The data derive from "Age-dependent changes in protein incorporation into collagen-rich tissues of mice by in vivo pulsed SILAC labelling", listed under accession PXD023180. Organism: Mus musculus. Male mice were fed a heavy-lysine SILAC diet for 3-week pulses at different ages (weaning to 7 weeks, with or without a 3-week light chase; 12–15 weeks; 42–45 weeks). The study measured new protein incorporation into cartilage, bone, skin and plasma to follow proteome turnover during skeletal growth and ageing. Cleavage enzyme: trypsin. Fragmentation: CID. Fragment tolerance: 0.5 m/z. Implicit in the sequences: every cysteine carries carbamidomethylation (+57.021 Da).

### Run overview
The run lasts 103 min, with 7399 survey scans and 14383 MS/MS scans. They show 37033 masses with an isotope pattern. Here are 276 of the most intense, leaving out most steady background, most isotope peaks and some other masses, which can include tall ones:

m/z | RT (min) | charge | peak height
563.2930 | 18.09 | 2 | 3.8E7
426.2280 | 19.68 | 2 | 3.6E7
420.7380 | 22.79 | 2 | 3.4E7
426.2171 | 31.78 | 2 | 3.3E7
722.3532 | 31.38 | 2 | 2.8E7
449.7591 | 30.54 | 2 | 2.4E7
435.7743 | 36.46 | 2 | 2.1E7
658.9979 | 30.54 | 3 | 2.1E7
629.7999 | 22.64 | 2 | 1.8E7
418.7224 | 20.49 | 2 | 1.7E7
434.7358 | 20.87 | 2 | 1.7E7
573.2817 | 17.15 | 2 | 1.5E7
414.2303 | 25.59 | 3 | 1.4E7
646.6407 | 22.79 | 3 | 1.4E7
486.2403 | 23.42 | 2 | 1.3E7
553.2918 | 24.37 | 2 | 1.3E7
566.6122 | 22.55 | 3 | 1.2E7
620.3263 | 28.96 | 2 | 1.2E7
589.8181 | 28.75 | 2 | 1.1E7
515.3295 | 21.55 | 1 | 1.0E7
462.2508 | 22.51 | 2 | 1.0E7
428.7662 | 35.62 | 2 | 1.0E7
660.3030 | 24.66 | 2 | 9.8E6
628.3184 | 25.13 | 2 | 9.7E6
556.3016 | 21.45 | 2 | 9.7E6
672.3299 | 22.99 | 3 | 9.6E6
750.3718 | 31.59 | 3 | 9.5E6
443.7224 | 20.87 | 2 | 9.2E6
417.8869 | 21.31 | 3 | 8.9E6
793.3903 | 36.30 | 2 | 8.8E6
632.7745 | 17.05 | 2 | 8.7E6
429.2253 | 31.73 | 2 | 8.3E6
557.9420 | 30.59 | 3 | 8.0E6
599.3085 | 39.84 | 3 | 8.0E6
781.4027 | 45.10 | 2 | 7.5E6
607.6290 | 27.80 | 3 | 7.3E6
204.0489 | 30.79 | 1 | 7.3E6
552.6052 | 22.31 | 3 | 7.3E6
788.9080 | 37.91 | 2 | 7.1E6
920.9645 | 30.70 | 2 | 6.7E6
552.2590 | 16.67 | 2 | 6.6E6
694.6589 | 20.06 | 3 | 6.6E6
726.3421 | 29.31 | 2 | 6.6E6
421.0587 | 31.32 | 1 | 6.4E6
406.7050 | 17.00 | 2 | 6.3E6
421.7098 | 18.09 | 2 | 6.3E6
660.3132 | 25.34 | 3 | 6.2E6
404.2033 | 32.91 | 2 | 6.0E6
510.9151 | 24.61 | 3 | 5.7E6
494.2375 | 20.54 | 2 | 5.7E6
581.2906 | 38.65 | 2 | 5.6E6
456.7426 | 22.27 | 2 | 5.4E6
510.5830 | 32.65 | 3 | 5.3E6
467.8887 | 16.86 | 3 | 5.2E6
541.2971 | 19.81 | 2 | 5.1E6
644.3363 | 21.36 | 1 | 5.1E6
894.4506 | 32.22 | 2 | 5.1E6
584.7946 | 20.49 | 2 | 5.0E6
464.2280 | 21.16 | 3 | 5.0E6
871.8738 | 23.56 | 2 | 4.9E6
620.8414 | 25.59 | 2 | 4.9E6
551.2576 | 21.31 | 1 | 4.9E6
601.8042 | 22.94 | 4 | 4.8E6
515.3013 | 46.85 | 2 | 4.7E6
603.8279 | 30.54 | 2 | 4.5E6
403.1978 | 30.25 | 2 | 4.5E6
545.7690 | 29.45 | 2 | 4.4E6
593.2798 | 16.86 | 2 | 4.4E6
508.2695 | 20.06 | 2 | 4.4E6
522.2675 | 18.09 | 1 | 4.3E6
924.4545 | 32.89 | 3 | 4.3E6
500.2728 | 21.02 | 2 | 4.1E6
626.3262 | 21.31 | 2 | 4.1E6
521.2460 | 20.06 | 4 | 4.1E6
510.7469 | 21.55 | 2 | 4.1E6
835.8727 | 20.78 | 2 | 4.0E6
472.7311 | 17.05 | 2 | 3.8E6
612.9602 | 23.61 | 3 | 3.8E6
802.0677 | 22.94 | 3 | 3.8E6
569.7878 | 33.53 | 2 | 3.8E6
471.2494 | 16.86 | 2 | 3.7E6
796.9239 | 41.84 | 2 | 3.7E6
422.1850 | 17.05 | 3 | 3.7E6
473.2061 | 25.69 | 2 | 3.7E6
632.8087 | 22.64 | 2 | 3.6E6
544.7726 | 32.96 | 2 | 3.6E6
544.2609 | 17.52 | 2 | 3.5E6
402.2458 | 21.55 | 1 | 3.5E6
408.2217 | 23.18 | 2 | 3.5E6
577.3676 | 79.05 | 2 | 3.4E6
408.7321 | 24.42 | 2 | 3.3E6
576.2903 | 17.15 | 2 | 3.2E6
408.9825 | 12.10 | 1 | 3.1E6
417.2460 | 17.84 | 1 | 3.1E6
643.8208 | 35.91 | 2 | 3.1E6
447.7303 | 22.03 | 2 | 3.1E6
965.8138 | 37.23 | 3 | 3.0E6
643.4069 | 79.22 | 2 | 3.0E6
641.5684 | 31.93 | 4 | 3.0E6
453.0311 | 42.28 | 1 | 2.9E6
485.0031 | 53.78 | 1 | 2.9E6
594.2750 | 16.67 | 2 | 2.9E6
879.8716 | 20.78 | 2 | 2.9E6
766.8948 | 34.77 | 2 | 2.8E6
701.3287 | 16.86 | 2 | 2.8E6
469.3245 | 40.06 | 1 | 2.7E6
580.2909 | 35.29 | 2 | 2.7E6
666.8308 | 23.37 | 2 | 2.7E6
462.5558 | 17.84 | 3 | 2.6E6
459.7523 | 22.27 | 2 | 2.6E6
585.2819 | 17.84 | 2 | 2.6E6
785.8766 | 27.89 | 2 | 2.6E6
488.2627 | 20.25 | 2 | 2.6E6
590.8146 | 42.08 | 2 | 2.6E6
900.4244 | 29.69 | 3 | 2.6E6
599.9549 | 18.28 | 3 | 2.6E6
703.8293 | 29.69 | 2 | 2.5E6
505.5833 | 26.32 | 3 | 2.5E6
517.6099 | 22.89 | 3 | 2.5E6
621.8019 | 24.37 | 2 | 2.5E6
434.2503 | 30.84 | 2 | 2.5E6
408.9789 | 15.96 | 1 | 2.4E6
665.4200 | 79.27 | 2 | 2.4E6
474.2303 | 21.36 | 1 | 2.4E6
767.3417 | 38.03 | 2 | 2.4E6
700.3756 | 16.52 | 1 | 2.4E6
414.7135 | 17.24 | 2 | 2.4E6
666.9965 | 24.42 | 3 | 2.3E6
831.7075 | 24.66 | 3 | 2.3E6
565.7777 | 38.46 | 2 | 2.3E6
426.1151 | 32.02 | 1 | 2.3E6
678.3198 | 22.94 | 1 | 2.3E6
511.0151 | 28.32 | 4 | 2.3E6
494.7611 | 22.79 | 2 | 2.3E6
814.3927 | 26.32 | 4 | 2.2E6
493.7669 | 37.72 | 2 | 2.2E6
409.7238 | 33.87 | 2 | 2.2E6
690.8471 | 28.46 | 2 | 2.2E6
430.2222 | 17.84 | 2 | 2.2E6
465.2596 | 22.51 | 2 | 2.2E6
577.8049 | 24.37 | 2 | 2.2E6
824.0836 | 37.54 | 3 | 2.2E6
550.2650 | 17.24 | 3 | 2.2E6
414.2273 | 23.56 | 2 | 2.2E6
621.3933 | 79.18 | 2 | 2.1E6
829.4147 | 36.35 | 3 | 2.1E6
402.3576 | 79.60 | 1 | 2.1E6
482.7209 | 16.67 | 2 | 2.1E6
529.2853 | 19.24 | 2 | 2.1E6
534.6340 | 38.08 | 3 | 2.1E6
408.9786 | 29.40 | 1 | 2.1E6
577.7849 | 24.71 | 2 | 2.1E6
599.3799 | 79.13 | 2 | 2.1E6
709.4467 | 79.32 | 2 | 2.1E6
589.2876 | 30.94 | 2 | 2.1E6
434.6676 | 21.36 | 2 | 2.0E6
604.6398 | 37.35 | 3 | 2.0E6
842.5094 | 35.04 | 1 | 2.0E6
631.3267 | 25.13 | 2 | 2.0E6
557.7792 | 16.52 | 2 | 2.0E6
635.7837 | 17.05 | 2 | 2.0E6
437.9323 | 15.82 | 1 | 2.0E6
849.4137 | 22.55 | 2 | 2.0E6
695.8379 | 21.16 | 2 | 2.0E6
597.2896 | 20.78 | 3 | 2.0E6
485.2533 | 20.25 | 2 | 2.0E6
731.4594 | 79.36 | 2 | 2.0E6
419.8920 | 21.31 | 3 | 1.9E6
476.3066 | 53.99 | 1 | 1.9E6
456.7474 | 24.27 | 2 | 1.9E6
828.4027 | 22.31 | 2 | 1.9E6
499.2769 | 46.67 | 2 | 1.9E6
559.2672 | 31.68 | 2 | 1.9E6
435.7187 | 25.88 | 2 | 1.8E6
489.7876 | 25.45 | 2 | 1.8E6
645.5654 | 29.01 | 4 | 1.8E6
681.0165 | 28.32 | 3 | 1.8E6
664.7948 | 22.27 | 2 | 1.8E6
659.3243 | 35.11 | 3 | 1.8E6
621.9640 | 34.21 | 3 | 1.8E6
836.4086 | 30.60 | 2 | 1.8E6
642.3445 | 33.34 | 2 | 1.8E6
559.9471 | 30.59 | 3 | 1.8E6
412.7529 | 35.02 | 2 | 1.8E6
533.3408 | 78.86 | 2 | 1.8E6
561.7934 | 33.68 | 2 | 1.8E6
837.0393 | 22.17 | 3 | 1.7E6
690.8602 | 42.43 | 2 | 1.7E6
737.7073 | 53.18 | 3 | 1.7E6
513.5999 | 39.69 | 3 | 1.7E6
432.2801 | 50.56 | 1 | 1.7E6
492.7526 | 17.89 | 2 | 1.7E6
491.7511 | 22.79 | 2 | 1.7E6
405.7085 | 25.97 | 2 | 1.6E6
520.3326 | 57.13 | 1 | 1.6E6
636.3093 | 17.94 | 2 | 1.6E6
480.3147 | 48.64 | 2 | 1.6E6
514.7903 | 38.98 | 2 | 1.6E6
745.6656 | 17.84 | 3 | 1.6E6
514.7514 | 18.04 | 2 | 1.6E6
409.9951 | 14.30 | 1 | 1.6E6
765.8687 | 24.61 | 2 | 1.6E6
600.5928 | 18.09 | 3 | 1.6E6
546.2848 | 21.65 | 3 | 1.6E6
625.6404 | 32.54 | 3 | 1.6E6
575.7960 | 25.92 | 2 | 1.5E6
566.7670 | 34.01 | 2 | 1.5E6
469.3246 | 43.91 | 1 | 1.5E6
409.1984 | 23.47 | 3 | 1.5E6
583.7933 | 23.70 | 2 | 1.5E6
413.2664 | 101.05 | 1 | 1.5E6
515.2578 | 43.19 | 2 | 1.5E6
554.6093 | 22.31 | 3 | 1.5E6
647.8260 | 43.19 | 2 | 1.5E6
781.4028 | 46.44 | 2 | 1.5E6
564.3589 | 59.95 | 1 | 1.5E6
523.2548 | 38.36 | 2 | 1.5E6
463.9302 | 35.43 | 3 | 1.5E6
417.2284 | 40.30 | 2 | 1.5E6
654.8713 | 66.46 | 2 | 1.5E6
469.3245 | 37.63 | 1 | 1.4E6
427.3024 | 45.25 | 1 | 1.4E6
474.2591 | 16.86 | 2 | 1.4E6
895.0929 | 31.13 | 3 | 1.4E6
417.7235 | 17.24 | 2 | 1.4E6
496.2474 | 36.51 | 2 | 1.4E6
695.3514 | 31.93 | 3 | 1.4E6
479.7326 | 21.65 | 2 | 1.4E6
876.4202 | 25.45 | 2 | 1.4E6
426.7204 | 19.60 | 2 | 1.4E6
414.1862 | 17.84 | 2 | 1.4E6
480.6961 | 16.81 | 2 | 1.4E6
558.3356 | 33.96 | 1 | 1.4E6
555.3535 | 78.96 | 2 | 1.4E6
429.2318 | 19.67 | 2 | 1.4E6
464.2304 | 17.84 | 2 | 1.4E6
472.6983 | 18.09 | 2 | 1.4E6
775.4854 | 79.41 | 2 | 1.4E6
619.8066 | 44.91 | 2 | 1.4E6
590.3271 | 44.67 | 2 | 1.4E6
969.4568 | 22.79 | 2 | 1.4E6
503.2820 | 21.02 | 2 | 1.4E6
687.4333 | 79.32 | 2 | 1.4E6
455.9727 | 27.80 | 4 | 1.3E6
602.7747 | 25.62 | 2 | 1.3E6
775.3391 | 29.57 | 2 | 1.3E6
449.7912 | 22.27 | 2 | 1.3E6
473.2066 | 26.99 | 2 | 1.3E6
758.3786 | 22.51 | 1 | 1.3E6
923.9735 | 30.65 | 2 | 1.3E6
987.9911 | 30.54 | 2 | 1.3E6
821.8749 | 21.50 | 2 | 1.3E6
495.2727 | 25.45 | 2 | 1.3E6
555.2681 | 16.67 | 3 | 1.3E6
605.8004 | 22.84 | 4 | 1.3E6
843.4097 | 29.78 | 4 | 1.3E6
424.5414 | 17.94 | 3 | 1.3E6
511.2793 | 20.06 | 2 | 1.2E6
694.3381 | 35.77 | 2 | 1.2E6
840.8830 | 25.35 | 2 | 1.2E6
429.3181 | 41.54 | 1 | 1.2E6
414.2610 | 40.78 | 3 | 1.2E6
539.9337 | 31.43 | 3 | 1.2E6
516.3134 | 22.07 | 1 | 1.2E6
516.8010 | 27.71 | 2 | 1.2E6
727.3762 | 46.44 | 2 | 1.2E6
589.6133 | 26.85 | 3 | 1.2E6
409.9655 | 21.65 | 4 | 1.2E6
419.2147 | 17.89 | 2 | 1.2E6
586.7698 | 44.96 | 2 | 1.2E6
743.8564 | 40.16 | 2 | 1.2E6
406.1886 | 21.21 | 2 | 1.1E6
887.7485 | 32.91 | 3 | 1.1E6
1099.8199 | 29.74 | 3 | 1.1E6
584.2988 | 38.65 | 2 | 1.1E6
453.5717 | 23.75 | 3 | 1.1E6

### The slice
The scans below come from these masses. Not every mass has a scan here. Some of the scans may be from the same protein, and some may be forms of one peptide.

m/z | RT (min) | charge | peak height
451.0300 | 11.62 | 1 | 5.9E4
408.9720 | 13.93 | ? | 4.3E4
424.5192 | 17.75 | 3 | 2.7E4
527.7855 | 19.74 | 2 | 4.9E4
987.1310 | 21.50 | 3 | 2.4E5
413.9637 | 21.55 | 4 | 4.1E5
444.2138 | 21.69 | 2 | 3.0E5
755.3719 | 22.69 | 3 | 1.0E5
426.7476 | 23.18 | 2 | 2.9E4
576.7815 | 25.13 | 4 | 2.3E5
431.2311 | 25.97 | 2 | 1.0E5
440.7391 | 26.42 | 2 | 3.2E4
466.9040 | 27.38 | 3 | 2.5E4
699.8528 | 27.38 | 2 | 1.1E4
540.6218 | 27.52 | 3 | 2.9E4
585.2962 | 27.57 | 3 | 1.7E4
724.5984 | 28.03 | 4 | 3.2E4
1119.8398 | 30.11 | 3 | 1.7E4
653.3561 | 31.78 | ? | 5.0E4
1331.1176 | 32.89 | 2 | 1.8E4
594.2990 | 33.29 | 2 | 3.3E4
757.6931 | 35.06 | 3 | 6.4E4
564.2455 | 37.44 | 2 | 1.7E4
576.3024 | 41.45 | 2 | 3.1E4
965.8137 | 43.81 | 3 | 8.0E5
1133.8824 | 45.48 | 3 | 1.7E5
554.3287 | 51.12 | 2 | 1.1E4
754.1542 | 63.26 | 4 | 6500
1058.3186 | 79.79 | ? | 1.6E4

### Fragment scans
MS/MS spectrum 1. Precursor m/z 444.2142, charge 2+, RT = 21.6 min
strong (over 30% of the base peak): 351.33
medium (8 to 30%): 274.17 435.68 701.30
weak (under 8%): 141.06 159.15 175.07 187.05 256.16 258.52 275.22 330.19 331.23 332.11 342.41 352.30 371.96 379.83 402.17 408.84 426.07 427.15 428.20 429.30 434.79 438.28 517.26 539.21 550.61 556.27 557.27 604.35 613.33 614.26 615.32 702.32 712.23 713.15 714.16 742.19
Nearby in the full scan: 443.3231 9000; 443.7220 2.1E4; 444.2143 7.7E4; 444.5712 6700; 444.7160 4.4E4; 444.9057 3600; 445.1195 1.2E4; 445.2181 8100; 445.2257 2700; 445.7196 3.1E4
Possible sequences:
* GSEGPQGVR(+0.98): 85%
* ADPSQDVR: 5%
More than one peptide fits the precursor and some of the fragments.
Fragment ions, taking the likeliest candidate: {"y2 +VR(+0.98)": 275.22, "y6": 614.26, "b3 +GSE": 274.17, "b4 +G": 331.23, "b5 +P": 428.20, "b6 +Q": 556.27, "b7 +G": 613.33, "b3-H2O": 256.16, "b5 M+1": 429.30, "y6 M+1": 615.32}

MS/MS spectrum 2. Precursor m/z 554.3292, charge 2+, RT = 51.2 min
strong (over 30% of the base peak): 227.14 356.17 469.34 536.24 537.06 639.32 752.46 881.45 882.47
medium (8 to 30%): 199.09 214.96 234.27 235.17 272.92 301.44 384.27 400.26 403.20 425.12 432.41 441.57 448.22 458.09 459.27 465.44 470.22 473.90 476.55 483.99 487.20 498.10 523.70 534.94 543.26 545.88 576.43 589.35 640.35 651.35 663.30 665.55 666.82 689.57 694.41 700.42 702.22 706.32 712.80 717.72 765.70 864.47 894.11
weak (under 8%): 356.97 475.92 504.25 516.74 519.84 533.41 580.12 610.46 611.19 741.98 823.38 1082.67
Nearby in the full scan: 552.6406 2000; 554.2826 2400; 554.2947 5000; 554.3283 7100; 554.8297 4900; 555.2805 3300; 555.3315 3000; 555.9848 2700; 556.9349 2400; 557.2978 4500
Possible sequences:
* IIELPFQNK(+6.02): 98%
Fragment ions: {"y5": 639.32, "y6 +L": 752.46, "y7 +E": 881.45, "b2 +II": 227.14, "b3 +E": 356.17, "b4 +L": 469.34, "y7-NH3": 864.47, "b7-H2O": 823.38, "a2": 199.09, "b3 M+1": 356.97, "b4 M+1": 470.22, "y5 M+1": 640.35, "y7 M+1": 882.47}

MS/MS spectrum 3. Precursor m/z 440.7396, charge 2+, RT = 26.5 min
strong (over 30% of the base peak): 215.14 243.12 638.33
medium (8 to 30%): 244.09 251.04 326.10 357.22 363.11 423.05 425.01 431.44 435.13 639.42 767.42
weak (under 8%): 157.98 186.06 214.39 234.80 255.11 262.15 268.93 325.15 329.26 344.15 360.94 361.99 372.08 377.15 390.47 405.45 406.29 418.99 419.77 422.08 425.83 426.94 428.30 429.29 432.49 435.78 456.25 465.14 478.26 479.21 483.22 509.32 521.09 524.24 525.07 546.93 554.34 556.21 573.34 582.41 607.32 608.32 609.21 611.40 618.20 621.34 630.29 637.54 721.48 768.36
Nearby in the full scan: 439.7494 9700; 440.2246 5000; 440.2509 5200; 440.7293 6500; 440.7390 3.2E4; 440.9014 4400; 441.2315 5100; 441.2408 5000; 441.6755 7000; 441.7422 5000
Possible sequences:
* IEEALGDK(+6.02): 90%
Fragment ions: {"y3 +GDK(+6.02)": 325.15, "y5 +AL": 509.32, "y6 +E": 638.33, "y7 +E": 767.42, "b2 +IE": 243.12, "b3 +E": 372.08, "b5 +AL": 556.21, "y2-NH3": 251.04, "y6-NH3": 621.34, "b4-H2O": 425.01, "a2": 215.14, "a3": 344.15, "b4-H2O M+1": 425.83, "y6 M+1": 639.42, "y7 M+1": 768.36}

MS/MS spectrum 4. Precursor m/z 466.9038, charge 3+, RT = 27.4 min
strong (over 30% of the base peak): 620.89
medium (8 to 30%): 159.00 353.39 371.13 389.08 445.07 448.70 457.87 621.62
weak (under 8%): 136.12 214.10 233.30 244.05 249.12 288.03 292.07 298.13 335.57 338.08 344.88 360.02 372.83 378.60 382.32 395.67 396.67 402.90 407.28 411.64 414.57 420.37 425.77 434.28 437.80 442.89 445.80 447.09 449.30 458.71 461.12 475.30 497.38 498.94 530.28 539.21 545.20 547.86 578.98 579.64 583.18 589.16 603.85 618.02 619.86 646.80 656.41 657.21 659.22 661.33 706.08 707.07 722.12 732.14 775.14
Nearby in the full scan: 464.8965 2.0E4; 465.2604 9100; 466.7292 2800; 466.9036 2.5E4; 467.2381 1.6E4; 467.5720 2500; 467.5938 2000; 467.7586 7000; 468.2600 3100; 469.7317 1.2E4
Possible sequences:
* SAYQEAM(+15.99)DISK(+6.02)K(+6.02): 98%
Fragment ions: {"y10 2+": 620.89, "b2 +SA": 159.00}

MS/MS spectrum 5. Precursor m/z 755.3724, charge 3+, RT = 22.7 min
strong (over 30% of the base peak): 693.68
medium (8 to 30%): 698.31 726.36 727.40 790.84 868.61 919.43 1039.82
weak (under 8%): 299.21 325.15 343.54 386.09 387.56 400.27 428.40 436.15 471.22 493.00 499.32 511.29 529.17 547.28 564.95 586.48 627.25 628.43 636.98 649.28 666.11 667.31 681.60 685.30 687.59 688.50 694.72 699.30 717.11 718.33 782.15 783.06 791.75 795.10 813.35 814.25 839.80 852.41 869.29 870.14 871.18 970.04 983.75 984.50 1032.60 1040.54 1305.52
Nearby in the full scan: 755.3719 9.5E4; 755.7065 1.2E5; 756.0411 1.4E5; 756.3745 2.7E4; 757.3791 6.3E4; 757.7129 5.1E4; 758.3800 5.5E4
Possible sequences:
* GEP(+15.99)GATGVQGPP(+15.99)GPAGEEGKRGAR: 35%
Fragment ions: {"y13 2+": 649.28, "y14 2+ +P": 698.31, "y15 2+ +G": 726.36, "y16 2+ +Q": 790.84, "y18 2+ +GV": 868.61, "y19 2+ +T": 919.43, "y22 2+ +P(+15.99)GA": 1039.82, "y22 3+": 693.68, "b6": 529.17, "b8 +GV": 685.30, "b9 +Q": 813.35, "y6-NH3": 627.25, "b8-H2O": 667.31, "b9 M+1": 814.25}

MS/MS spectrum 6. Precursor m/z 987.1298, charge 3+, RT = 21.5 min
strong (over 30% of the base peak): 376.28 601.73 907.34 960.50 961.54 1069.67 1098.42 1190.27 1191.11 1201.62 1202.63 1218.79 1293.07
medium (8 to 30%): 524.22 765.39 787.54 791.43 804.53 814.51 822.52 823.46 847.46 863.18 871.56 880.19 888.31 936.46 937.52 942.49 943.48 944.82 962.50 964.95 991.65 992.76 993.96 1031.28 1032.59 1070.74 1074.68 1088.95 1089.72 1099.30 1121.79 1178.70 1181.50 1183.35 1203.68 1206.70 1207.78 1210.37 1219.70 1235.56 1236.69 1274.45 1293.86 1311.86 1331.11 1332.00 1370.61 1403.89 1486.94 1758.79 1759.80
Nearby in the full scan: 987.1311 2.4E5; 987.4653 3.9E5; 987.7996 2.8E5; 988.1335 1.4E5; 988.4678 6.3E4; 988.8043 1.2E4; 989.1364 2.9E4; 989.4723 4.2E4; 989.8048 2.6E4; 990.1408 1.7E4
Possible sequences:
* GPSGPQGPSGPP(+15.99)GPKGNSGEP(+15.99)GAP(+15.99)GNKGDTGAK: 65%
Fragment ions: {"y4": 376.28, "y9": 847.46, "y10 +P(+15.99)": 960.50, "y13 +P(+15.99)GA": 1201.62, "y23 2+": 1069.67, "y24 2+ +G": 1098.42, "y26 2+ +PS": 1190.27, "y27 2+ +G": 1218.79, "y29 2+ +PQ": 1331.11, "b6": 524.22, "b9 +GPS": 765.39, "b10 +G": 822.52, "b12 +PP(+15.99)": 1032.59, "b20": 1758.79, "b20 2+": 880.19, "b27 2+": 1206.70, "b28 2+ +G": 1235.56, "b29 2+ +D": 1293.07, "y10-H2O": 942.49, "y10-NH3": 943.48, "y18-H2O 2+": 814.51, "b23-H2O 2+": 991.65, "b22 2+ or y21 2+": 964.95, "y10 M+1": 961.54, "y13 M+1": 1202.63, "b20 M+1": 1759.80}

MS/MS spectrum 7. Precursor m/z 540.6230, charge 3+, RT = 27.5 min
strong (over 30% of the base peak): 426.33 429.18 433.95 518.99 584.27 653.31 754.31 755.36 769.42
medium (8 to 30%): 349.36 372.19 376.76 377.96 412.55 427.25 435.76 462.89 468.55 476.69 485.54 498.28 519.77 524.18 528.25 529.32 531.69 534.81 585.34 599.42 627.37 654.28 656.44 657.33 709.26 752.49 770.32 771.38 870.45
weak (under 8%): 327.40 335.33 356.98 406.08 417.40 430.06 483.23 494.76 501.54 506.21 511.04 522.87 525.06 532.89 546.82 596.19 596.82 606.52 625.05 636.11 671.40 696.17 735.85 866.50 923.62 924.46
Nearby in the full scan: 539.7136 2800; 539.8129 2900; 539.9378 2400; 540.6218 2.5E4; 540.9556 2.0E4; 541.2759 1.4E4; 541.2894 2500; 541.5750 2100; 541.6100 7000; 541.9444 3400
Possible sequences: not identified

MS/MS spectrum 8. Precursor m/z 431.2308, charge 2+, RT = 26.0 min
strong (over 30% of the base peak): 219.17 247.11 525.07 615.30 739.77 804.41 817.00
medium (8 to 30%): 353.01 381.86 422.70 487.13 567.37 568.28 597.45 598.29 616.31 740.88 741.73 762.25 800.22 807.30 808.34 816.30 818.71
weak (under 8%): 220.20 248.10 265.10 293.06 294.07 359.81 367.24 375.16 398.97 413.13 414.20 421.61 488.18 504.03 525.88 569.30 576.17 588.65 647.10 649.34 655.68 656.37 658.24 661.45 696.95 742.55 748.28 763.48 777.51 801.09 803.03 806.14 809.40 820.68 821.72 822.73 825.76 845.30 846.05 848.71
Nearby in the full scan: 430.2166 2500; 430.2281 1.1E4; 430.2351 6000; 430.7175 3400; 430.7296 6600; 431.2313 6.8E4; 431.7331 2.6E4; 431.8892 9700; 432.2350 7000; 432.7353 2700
Possible sequences:
* VFQNYGK(+6.02): 85%
Fragment ions: {"y4": 487.13, "y5 +Q": 615.30, "y6 +F": 762.25, "y6 2+": 381.86, "b2 +VF": 247.11, "b3 +Q": 375.16, "y5-NH3": 598.29, "a2": 219.17, "y4 M+1": 488.18, "y5 M+1": 616.31}

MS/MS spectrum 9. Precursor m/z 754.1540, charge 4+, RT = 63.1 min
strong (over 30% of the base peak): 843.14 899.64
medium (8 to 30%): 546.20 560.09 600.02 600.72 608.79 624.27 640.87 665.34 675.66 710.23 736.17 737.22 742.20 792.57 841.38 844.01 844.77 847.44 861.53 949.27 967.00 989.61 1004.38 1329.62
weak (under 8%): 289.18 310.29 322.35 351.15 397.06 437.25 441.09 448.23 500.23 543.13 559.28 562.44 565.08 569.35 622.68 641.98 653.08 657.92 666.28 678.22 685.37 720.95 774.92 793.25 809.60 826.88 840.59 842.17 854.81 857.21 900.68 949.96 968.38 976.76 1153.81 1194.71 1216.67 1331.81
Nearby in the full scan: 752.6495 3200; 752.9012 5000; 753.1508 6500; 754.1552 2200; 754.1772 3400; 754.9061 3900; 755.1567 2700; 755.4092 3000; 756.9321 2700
Possible sequences:
* HIADLAGNPDLVLPVPAFNVINGGSHAGNK(+6.02): 90%
Fragment ions: {"y6 2+": 310.29, "y17 2+": 843.14, "y18 2+ +L": 899.64, "y19 2+ +V": 949.27, "b4": 437.25, "b7 +LAG": 678.22, "b10 +NPD": 1004.38, "b11 2+ +L": 559.28, "b12 +V": 1216.67, "b12 2+": 608.79, "b13 +L": 1329.62, "b13 2+": 665.34, "y18 3+ or b12-H2O 2+": 600.02, "b8 or y24-H2O 3+": 792.57, "y9 or b17 2+": 847.44}

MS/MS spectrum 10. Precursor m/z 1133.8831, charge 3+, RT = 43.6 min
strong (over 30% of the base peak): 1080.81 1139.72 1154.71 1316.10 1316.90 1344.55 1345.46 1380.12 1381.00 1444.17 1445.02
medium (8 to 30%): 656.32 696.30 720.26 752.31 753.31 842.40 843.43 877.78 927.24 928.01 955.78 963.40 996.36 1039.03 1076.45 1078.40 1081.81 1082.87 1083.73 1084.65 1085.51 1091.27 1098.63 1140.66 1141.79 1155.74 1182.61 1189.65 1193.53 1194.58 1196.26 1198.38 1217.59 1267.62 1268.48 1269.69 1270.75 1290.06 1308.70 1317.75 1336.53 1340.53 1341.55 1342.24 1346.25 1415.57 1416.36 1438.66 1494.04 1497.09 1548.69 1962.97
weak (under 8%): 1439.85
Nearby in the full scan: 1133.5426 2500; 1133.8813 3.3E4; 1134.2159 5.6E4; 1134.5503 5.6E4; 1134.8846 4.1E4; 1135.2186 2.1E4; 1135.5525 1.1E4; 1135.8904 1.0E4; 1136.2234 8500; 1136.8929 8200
Possible sequences:
* GNDGAVGAAGPP(+15.99)GPTGPTGPP(+15.99)GFP(+15.99)GAVGAKGEAGPQGAR: 30%
Fragment ions: {"y7": 656.32, "y9 +GE": 842.40, "y12 +GAK": 1098.63, "y16": 1438.66, "y20 2+": 927.24, "y21 2+ +G": 955.78, "y28 2+": 1267.62, "y29 2+ +P": 1316.10, "y30 2+ +G": 1344.55, "y31 2+ +A": 1380.12, "y32 2+ +A": 1415.57, "y33 2+ +G": 1444.17, "b9-NH3": 696.30, "b10-H2O": 752.31, "b12-NH3": 963.40, "b15-H2O": 1217.59, "y16 M+1": 1439.85}

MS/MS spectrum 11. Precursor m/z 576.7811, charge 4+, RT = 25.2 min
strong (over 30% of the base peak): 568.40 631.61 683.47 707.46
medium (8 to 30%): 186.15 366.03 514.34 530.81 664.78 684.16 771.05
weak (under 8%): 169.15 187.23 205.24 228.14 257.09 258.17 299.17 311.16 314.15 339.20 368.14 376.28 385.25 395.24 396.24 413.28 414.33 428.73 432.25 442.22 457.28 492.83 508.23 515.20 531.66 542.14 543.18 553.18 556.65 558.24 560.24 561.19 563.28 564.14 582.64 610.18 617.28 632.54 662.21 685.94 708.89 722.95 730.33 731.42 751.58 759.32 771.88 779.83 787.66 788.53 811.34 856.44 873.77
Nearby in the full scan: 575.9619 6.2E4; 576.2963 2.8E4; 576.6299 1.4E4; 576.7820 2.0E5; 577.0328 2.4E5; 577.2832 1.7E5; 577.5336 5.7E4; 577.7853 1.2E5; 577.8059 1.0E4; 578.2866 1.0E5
Possible sequences:
* GQAGVM(+15.99)GFP(+15.99)GPKGTAGEP(+15.99)GKAGER: 55%
* GQAGVMGFP(+15.99)GP(+15.99)KGTAGEP(+15.99)GKAGER: 10%
The fragments leave the site open.
Fragment ions, taking the likeliest candidate: {"y4": 432.25, "y7 +P(+15.99)GK": 730.33, "y7 2+": 366.03, "y16 2+": 771.05, "y16 3+": 514.34, "y19 3+ +M(+15.99)GF": 631.61, "y20 3+ +V": 664.78, "y21 3+ +G": 683.47, "y22 3+ +A": 707.46, "b2 +GQ": 186.15, "b3 +A": 257.09, "b5 +GV": 413.28, "b2-NH3": 169.15, "b5-NH3": 396.24, "b5 M+1": 414.33}

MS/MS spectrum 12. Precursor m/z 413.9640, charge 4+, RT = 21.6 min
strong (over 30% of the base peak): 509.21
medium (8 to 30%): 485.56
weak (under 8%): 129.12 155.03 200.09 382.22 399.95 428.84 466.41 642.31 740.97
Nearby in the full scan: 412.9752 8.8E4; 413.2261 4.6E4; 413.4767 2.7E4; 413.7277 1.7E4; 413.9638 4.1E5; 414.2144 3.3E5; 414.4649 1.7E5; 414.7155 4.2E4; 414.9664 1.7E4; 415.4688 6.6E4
Possible sequences:
* GAAGLP(+15.99)GPKGDRGDAGP(+15.99)K: 20%
* GAAGLP(+15.99)GP(+15.99)KGDRGDAGPK: 15%
The fragments leave the site open.
Fragment ions, taking the likeliest candidate: {"y13 3+": 428.84, "y15 3+ +GL": 485.56, "b3 +GAA": 200.09, "y10 2+ or y16 3+": 509.21}

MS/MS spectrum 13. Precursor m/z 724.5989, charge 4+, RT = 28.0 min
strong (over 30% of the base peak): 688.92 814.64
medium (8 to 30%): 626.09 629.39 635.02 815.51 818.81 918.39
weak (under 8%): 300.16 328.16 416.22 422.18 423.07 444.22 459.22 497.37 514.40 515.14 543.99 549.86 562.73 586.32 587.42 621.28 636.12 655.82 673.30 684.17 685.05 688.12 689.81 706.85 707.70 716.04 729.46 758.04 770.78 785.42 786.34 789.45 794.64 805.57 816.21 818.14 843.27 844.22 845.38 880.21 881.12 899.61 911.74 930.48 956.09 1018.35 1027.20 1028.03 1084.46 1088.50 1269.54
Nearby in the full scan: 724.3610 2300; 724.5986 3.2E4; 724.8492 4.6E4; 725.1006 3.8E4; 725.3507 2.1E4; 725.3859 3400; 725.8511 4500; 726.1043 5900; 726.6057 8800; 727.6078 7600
Possible sequences: no confident match

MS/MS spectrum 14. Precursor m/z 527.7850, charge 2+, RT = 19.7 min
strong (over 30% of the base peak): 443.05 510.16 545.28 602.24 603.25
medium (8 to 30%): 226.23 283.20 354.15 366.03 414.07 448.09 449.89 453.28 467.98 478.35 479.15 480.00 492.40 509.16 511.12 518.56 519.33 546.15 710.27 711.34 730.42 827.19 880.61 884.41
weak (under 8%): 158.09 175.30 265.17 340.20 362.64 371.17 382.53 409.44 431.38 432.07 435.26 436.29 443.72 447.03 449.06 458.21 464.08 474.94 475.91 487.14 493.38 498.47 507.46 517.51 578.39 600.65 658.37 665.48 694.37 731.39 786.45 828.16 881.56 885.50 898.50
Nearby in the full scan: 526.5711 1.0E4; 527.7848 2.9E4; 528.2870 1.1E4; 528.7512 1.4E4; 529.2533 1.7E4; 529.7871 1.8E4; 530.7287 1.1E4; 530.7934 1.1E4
Possible sequences:
* VAGPKGPSGER: 99%
Fragment ions: {"y4": 448.09, "y5 +P": 545.28, "y6 +G": 602.24, "y7 +K": 730.42, "y7 2+": 366.03, "y8 +P": 827.19, "y9 +G": 884.41, "y9 2+": 443.05, "y10 2+ +A": 478.35, "b5": 453.28, "b6 +G": 510.16, "b8 +PS": 694.37, "b10 +GE": 880.61, "y1-NH3": 158.09, "b5-H2O": 435.26, "b6-H2O": 492.40, "p-H2O 2+": 518.56, "b6 M+1": 511.12, "y5 M+1": 546.15, "y6 M+1": 603.25, "y8 M+1": 828.16, "b10 M+1": 881.56, "y9 M+1": 885.50}

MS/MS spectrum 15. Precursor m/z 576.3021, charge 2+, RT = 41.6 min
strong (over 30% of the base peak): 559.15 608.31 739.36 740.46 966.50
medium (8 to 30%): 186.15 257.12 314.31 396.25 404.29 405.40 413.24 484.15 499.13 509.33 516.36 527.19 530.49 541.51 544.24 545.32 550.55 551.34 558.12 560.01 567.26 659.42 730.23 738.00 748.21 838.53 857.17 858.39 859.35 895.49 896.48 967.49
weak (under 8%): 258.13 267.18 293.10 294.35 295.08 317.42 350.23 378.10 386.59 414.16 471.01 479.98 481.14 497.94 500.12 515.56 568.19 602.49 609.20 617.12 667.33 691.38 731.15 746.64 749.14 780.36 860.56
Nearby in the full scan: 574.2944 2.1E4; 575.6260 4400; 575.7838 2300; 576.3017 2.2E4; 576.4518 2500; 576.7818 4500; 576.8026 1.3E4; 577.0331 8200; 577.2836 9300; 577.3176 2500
Possible sequences:
* GQAGVMGFPGPK(+6.02): 99%
Fragment ions: {"y4": 404.29, "y5 +F": 551.34, "y6 +G": 608.31, "y7 +M": 739.36, "y8 +V": 838.53, "y9 +G": 895.49, "y10 +A": 966.50, "b2 +GQ": 186.15, "b3 +A": 257.12, "b5 +GV": 413.24, "b6 +M": 544.24, "b8 +GF": 748.21, "b5-NH3": 396.25, "b6-NH3": 527.19, "p-H2O 2+": 567.26, "b5 M+1": 414.16, "y6 M+1": 609.20, "y7 M+1": 740.46, "b8 M+1": 749.14, "y9 M+1": 896.48, "y10 M+1": 967.49}

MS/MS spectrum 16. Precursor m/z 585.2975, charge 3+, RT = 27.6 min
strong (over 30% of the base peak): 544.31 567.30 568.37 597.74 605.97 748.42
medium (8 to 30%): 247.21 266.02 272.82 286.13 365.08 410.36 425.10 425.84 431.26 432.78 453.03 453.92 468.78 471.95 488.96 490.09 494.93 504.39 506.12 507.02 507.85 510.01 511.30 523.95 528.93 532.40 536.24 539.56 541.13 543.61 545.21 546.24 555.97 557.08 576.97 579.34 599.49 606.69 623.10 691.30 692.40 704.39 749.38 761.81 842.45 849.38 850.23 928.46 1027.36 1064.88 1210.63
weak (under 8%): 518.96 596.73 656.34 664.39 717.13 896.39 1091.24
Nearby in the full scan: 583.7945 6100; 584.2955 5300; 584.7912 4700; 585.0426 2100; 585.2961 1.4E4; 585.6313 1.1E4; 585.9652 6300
Possible sequences:
* GPRGAAGPP(+15.99)GATGFP(+15.99)GAAGR: 75%
Fragment ions: {"y5": 431.26, "y6 +P(+15.99)": 544.31, "y6 2+": 272.82, "y7 +F": 691.30, "y8 +G": 748.42, "y9 +T": 849.38, "y12 2+ +P(+15.99)GA": 546.24, "y14 2+ +GP": 623.10, "b7": 567.30, "b8 +P": 664.39, "b13 2+": 532.40, "b14 +F": 1210.63, "b14 2+": 605.97, "b18 2+": 761.81, "y3-NH3": 286.13, "b12-H2O 2+": 494.93, "b14-H2O 2+": 596.73, "p-H2O 3+": 579.34, "y6 M+1": 545.21, "y8 M+1": 749.38, "y9 M+1": 850.23}

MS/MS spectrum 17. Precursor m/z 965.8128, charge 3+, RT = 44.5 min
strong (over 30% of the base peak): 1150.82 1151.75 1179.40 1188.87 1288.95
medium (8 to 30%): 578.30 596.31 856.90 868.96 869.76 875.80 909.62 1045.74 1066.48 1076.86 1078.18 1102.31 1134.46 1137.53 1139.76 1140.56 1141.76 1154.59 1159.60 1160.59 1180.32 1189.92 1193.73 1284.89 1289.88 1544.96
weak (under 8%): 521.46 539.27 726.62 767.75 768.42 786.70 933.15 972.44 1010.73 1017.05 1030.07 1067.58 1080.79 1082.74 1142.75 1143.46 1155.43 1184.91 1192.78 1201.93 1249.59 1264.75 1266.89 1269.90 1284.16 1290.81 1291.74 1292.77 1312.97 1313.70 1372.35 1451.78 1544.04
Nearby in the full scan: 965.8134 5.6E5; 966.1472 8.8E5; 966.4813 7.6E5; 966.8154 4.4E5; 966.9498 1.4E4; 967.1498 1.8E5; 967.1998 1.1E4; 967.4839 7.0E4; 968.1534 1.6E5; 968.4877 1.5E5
Possible sequences:
* GLTGPIGPP(+15.99)GPAGAP(+15.99)GDKGEAGPSGPP(+15.99)GPTGAR: 30%
Fragment ions: {"y8": 768.42, "y12": 1066.48, "y13 +A": 1137.53, "y16 +KGE": 1451.78, "y16 2+": 726.62, "y19 2+ +P(+15.99)GD": 868.96, "y21 2+ +GA": 933.15, "y23 2+ +PA": 1017.05, "y24 2+ +G": 1045.74, "y25 2+ +P(+15.99)": 1102.31, "y26 2+ +P": 1150.82, "y27 2+ +G": 1179.40, "y29 2+ +PI": 1284.16, "y30 2+ +G": 1312.97, "y30 3+": 875.80, "b6": 539.27, "b7 +G": 596.31, "b14": 1159.60, "y14-NH3": 1249.59, "b6-H2O": 521.46, "b7-H2O": 578.30, "y26-H2O 2+ or b14-H2O": 1141.76, "y12 M+1": 1067.58, "b14 M+1": 1160.59}

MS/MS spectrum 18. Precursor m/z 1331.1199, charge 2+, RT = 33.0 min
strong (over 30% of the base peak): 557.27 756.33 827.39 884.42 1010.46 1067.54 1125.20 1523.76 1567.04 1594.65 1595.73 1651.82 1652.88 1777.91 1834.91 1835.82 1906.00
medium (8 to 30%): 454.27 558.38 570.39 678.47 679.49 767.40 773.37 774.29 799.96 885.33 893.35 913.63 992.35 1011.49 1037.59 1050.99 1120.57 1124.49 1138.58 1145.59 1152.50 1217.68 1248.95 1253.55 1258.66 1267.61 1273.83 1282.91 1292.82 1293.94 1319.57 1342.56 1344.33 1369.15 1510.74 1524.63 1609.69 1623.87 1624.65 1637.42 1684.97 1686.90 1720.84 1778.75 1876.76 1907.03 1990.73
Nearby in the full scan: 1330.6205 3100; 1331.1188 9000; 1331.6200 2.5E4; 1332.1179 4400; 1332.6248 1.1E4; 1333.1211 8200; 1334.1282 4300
Possible sequences:
* GAP(+15.99)GDRGEAGPP(+15.99)GPAGFAGPP(+15.99)GADGQPGAK: 35%
Fragment ions: {"y6": 557.27, "y10": 913.63, "y11 +P": 1010.46, "y12 +G": 1067.54, "y13 +A": 1138.58, "y15 +GF": 1342.56, "y17 +PA": 1510.74, "y20 +PP(+15.99)G": 1777.91, "y21 +G": 1834.91, "y22 +A": 1906.00, "y25 2+ +RGE": 1124.49, "b6": 570.39, "b8 +GE": 756.33, "b9 +A": 827.39, "b10 +G": 884.42, "b15": 1319.57, "b17 +GF": 1523.76, "b18 +A": 1594.65, "b19 +G": 1651.82, "b26 2+": 1145.59, "y13-H2O": 1120.57, "y24-H2O 2+": 1037.59, "a20": 1720.84, "y6 M+1": 558.38, "b10 M+1": 885.33, "y11 M+1": 1011.49, "b17 M+1": 1524.63, "b18 M+1": 1595.73, "b19 M+1": 1652.88, "y20 M+1": 1778.75, "y21 M+1": 1835.82, "y22 M+1": 1907.03}

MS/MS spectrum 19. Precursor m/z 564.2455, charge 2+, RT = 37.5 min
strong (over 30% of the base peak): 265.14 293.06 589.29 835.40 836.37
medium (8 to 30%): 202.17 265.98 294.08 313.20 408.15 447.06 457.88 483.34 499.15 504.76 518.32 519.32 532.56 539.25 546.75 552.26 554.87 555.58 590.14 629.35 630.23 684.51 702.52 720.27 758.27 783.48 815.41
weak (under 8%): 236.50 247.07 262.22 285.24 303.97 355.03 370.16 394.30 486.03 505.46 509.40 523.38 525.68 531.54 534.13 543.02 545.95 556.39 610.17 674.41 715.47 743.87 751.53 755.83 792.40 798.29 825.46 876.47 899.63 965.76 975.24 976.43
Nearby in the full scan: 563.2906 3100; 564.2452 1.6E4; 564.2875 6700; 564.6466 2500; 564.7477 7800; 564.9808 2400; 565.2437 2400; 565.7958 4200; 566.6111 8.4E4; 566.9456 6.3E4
Possible sequences:
* YEDMAAFM(+15.99)K(+6.02): 99%
Fragment ions: {"y4": 518.32, "y5 +A": 589.29, "y6 +M": 720.27, "y7 +D": 835.40, "b2 +YE": 293.06, "b3 +D": 408.15, "b4 +M": 539.25, "b5 +A": 610.17, "b8 +AFM(+15.99)": 975.24, "a2": 265.14, "y4 M+1": 519.32, "y5 M+1": 590.14, "y7 M+1": 836.37, "b8 M+1": 976.43}

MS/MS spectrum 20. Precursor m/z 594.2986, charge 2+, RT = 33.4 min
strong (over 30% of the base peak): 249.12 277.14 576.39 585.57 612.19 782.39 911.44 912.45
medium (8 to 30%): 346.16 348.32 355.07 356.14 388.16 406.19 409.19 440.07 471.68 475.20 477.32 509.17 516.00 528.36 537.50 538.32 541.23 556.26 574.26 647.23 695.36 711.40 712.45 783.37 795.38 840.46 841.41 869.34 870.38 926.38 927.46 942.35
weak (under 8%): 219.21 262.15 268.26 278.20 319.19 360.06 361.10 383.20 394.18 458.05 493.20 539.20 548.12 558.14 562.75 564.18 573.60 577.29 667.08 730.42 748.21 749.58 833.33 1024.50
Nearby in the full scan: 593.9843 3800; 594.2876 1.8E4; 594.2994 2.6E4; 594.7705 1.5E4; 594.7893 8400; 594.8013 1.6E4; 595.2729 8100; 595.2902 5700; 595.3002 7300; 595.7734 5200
Possible sequences:
* YLAEVATGDDK(+6.02): 99%
Fragment ions: {"y2 +DK(+6.02)": 268.26, "y3 +D": 383.20, "y4 +G": 440.07, "y5 +T": 541.23, "y6 +A": 612.19, "y7 +V": 711.40, "y7 2+": 356.14, "y8 +E": 840.46, "y9 +A": 911.44, "y10 +L": 1024.50, "b2 +YL": 277.14, "b3 +A": 348.32, "b4 +E": 477.32, "b5 +V": 576.39, "b6 +A": 647.23, "b7 +T": 748.21, "b5-H2O": 558.14, "b7-H2O": 730.42, "a2": 249.12, "p-H2O 2+": 585.57, "b5 M+1": 577.29, "y7 M+1": 712.45, "y8 M+1": 841.41, "y9 M+1": 912.45}

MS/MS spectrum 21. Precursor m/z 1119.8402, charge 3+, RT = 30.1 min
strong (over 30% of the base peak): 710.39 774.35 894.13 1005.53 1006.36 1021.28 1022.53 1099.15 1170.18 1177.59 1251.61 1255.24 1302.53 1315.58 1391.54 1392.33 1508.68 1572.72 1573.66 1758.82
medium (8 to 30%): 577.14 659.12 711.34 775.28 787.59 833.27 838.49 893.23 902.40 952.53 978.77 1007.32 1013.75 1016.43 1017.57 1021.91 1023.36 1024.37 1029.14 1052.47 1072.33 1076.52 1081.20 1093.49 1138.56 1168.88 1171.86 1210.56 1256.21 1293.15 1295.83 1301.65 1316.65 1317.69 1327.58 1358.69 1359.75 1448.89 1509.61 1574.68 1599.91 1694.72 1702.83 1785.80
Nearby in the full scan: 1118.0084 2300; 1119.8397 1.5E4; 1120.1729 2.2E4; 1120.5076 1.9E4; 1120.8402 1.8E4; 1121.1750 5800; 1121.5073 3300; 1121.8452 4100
Possible sequences:
* GFSGLDGAKGDAGPAGP(+15.99)KGEP(+15.99)GSP(+15.99)GENGAP(+15.99)GQM(+15.99)GPR: 15%
* GFSGLDGAKGDAGPAGP(+15.99)KGEP(+15.99)GSP(+15.99)GENGAP(+15.99)GQMGP(+15.99)R: 10%
* GFSGLDGAKGDAGP(+15.99)AGPKGEP(+15.99)GSP(+15.99)GENGAP(+15.99)GQM(+15.99)GPR: 5%
The fragments leave the site open.
Fragment ions, taking the likeliest candidate: {"y7": 774.35, "y9 +GA": 902.40, "y10 +N": 1016.43, "y13 +P(+15.99)GE": 1315.58, "y16 +P(+15.99)GS": 1572.72, "y18 +GE": 1758.82, "y21 2+ +GP(+15.99)K": 1029.14, "y22 3+ +A": 710.39, "y28 2+": 1327.58, "y30 2+ +GA": 1391.54, "y31 2+ +D": 1448.89, "b11": 1005.53, "b12 +A": 1076.52, "b15 +GPA": 1301.65, "b16 +G": 1358.69, "b18 +P(+15.99)K": 1599.91, "b20 +GE": 1785.80, "b22 2+ +P(+15.99)G": 978.77, "b23 2+ +S": 1021.91, "b26 2+ +P(+15.99)GE": 1171.86, "b28 3+ +NG": 838.49, "y7 M+1": 775.28, "b11 M+1": 1006.36, "y13 M+1": 1316.65, "y16 M+1": 1573.66}

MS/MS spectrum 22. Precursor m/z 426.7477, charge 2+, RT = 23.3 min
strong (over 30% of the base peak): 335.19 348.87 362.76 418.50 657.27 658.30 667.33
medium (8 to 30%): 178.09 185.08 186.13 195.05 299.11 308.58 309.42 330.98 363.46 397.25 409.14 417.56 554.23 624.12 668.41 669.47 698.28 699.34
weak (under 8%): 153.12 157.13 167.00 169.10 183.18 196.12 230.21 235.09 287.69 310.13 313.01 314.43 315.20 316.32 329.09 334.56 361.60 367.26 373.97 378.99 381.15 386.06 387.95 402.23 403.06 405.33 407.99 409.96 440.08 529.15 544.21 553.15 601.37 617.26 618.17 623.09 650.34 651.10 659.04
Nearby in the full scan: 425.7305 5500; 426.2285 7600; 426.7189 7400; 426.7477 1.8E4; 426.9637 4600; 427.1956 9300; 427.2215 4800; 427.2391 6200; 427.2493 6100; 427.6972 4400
Possible sequences:
* GQINSSIK(+6.02): 95%
Fragment ions: {"y1 +K(+6.02)": 153.12, "y5": 554.23, "y6 +I": 667.33, "b2 +GQ": 186.13, "b3 +I": 299.11, "y3-H2O": 335.19, "y6-NH3": 650.34, "b2-NH3": 169.10, "p-H2O 2+": 417.56, "p-NH3 2+": 418.50, "y6 M+1": 668.41}

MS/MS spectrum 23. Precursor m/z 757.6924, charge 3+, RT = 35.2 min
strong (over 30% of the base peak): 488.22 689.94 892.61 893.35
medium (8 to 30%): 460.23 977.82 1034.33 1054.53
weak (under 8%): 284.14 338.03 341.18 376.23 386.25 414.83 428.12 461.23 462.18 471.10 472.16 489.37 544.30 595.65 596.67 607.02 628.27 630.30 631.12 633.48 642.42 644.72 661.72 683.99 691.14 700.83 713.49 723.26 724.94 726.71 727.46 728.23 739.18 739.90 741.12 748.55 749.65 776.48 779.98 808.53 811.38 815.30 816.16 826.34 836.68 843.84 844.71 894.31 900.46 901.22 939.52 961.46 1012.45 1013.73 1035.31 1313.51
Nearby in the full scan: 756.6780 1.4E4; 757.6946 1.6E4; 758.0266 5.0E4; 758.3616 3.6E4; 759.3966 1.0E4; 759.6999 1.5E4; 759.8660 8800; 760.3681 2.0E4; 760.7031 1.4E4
Possible sequences:
* GFP(+15.99)GLPGPSGEP(+15.99)GKQGPSGSSGER: 25%
* GFPGLP(+15.99)GPSGEP(+15.99)GKQGPSGSSGER: 10%
The fragments leave the site open.
Fragment ions, taking the likeliest candidate: {"y13 2+": 630.30, "y15 2+ +GE": 723.26, "y18 2+ +GPS": 843.84, "y19 2+ +P": 892.61, "y21 2+ +GL": 977.82, "y22 2+ +P(+15.99)": 1034.33, "y22 3+": 689.94, "b5": 488.22, "b11": 1012.45, "a5": 460.23, "b5 M+1": 489.37}

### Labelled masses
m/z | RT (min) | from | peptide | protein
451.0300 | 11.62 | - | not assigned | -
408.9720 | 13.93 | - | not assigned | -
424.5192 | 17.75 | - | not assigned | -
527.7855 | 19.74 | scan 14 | VAGPKGPSGER | Col1a1
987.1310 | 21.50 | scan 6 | GPSGPQGPSGPP(+15.99)GPKGNSGEP(+15.99)GAP(+15.99)GNKGDTGAK (uncertain) | Col1a1, if the peptide is right
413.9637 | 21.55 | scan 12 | GAAGLP(+15.99)GPKGDRGDAGP(+15.99)K (only a guess) | Col1a1, if the peptide is right
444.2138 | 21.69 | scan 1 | GSEGPQGVR(+0.98) | Col1a1
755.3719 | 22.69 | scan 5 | GEP(+15.99)GATGVQGPP(+15.99)GPAGEEGKRGAR (only a guess) | Col1a1, if the peptide is right
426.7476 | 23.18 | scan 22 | GQINSSIK(+6.02) | Serpinb5
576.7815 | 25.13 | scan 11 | GQAGVM(+15.99)GFP(+15.99)GPKGTAGEP(+15.99)GKAGER (uncertain) | Col1a1, if the peptide is right
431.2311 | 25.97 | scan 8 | VFQNYGK(+6.02) | Anxa1
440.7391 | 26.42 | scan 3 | IEEALGDK(+6.02) | Eno3
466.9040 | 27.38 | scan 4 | SAYQEAM(+15.99)DISK(+6.02)K(+6.02) | Sfn
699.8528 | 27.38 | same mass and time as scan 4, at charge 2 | SAYQEAM(+15.99)DISK(+6.02)K(+6.02) | Sfn
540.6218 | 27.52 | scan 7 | not assigned | -
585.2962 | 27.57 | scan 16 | GPRGAAGPP(+15.99)GATGFP(+15.99)GAAGR (uncertain) | Col1a1, if the peptide is right
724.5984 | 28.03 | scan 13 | not assigned | -
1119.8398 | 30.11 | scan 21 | GFSGLDGAKGDAGPAGP(+15.99)KGEP(+15.99)GSP(+15.99)GENGAP(+15.99)GQM(+15.99)GPR (only a guess) | Col1a1, if the peptide is right
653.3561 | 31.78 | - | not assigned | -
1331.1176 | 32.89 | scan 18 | GAP(+15.99)GDRGEAGPP(+15.99)GPAGFAGPP(+15.99)GADGQPGAK (only a guess) | Col1a1, if the peptide is right
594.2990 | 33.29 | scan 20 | YLAEVATGDDK(+6.02) | Sfn
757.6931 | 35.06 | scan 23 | GFP(+15.99)GLPGPSGEP(+15.99)GKQGPSGSSGER (only a guess) | Col1a1, if the peptide is right
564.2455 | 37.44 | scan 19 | YEDMAAFM(+15.99)K(+6.02) | Sfn
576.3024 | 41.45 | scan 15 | GQAGVMGFPGPK(+6.02) | Col1a1
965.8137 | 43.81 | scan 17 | GLTGPIGPP(+15.99)GPAGAP(+15.99)GDKGEAGPSGPP(+15.99)GPTGAR (only a guess) | Col1a1, if the peptide is right
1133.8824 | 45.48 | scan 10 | GNDGAVGAAGPP(+15.99)GPTGPTGPP(+15.99)GFP(+15.99)GAVGAKGEAGPQGAR (only a guess) | Col1a1, if the peptide is right
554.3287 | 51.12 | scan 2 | IIELPFQNK(+6.02) | Serpinb5
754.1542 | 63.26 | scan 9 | HIADLAGNPDLVLPVPAFNVINGGSHAGNK(+6.02) | Eno3
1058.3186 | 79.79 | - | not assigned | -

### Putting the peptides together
- Scans 1, 14 and 15: 3 peptides of Collagen alpha-1(I) chain (Col1a1, P11087). These scans cover residues 351-359, 490-500 and 564-575 of its 1453 residues. Scans 5, 6, 10, 11, 12, 16, 17, 18, 21 and 23 may belong here too.
- Scans 2 and 22: 2 peptides of Serpin B5 (Serpinb5, P70124). These scans cover residues 130-137 and 216-224 of its 375 residues.
- Scans 3 and 9: 2 peptides of Beta-enolase (Eno3, P21550). These scans cover residues 133-162 and 413-420 of its 434 residues.
- Scans 4, 19 and 20: 3 peptides of 14-3-3 protein sigma (Sfn, O70456). These scans cover residues 19-27, 130-140 and 149-160 of its 248 residues.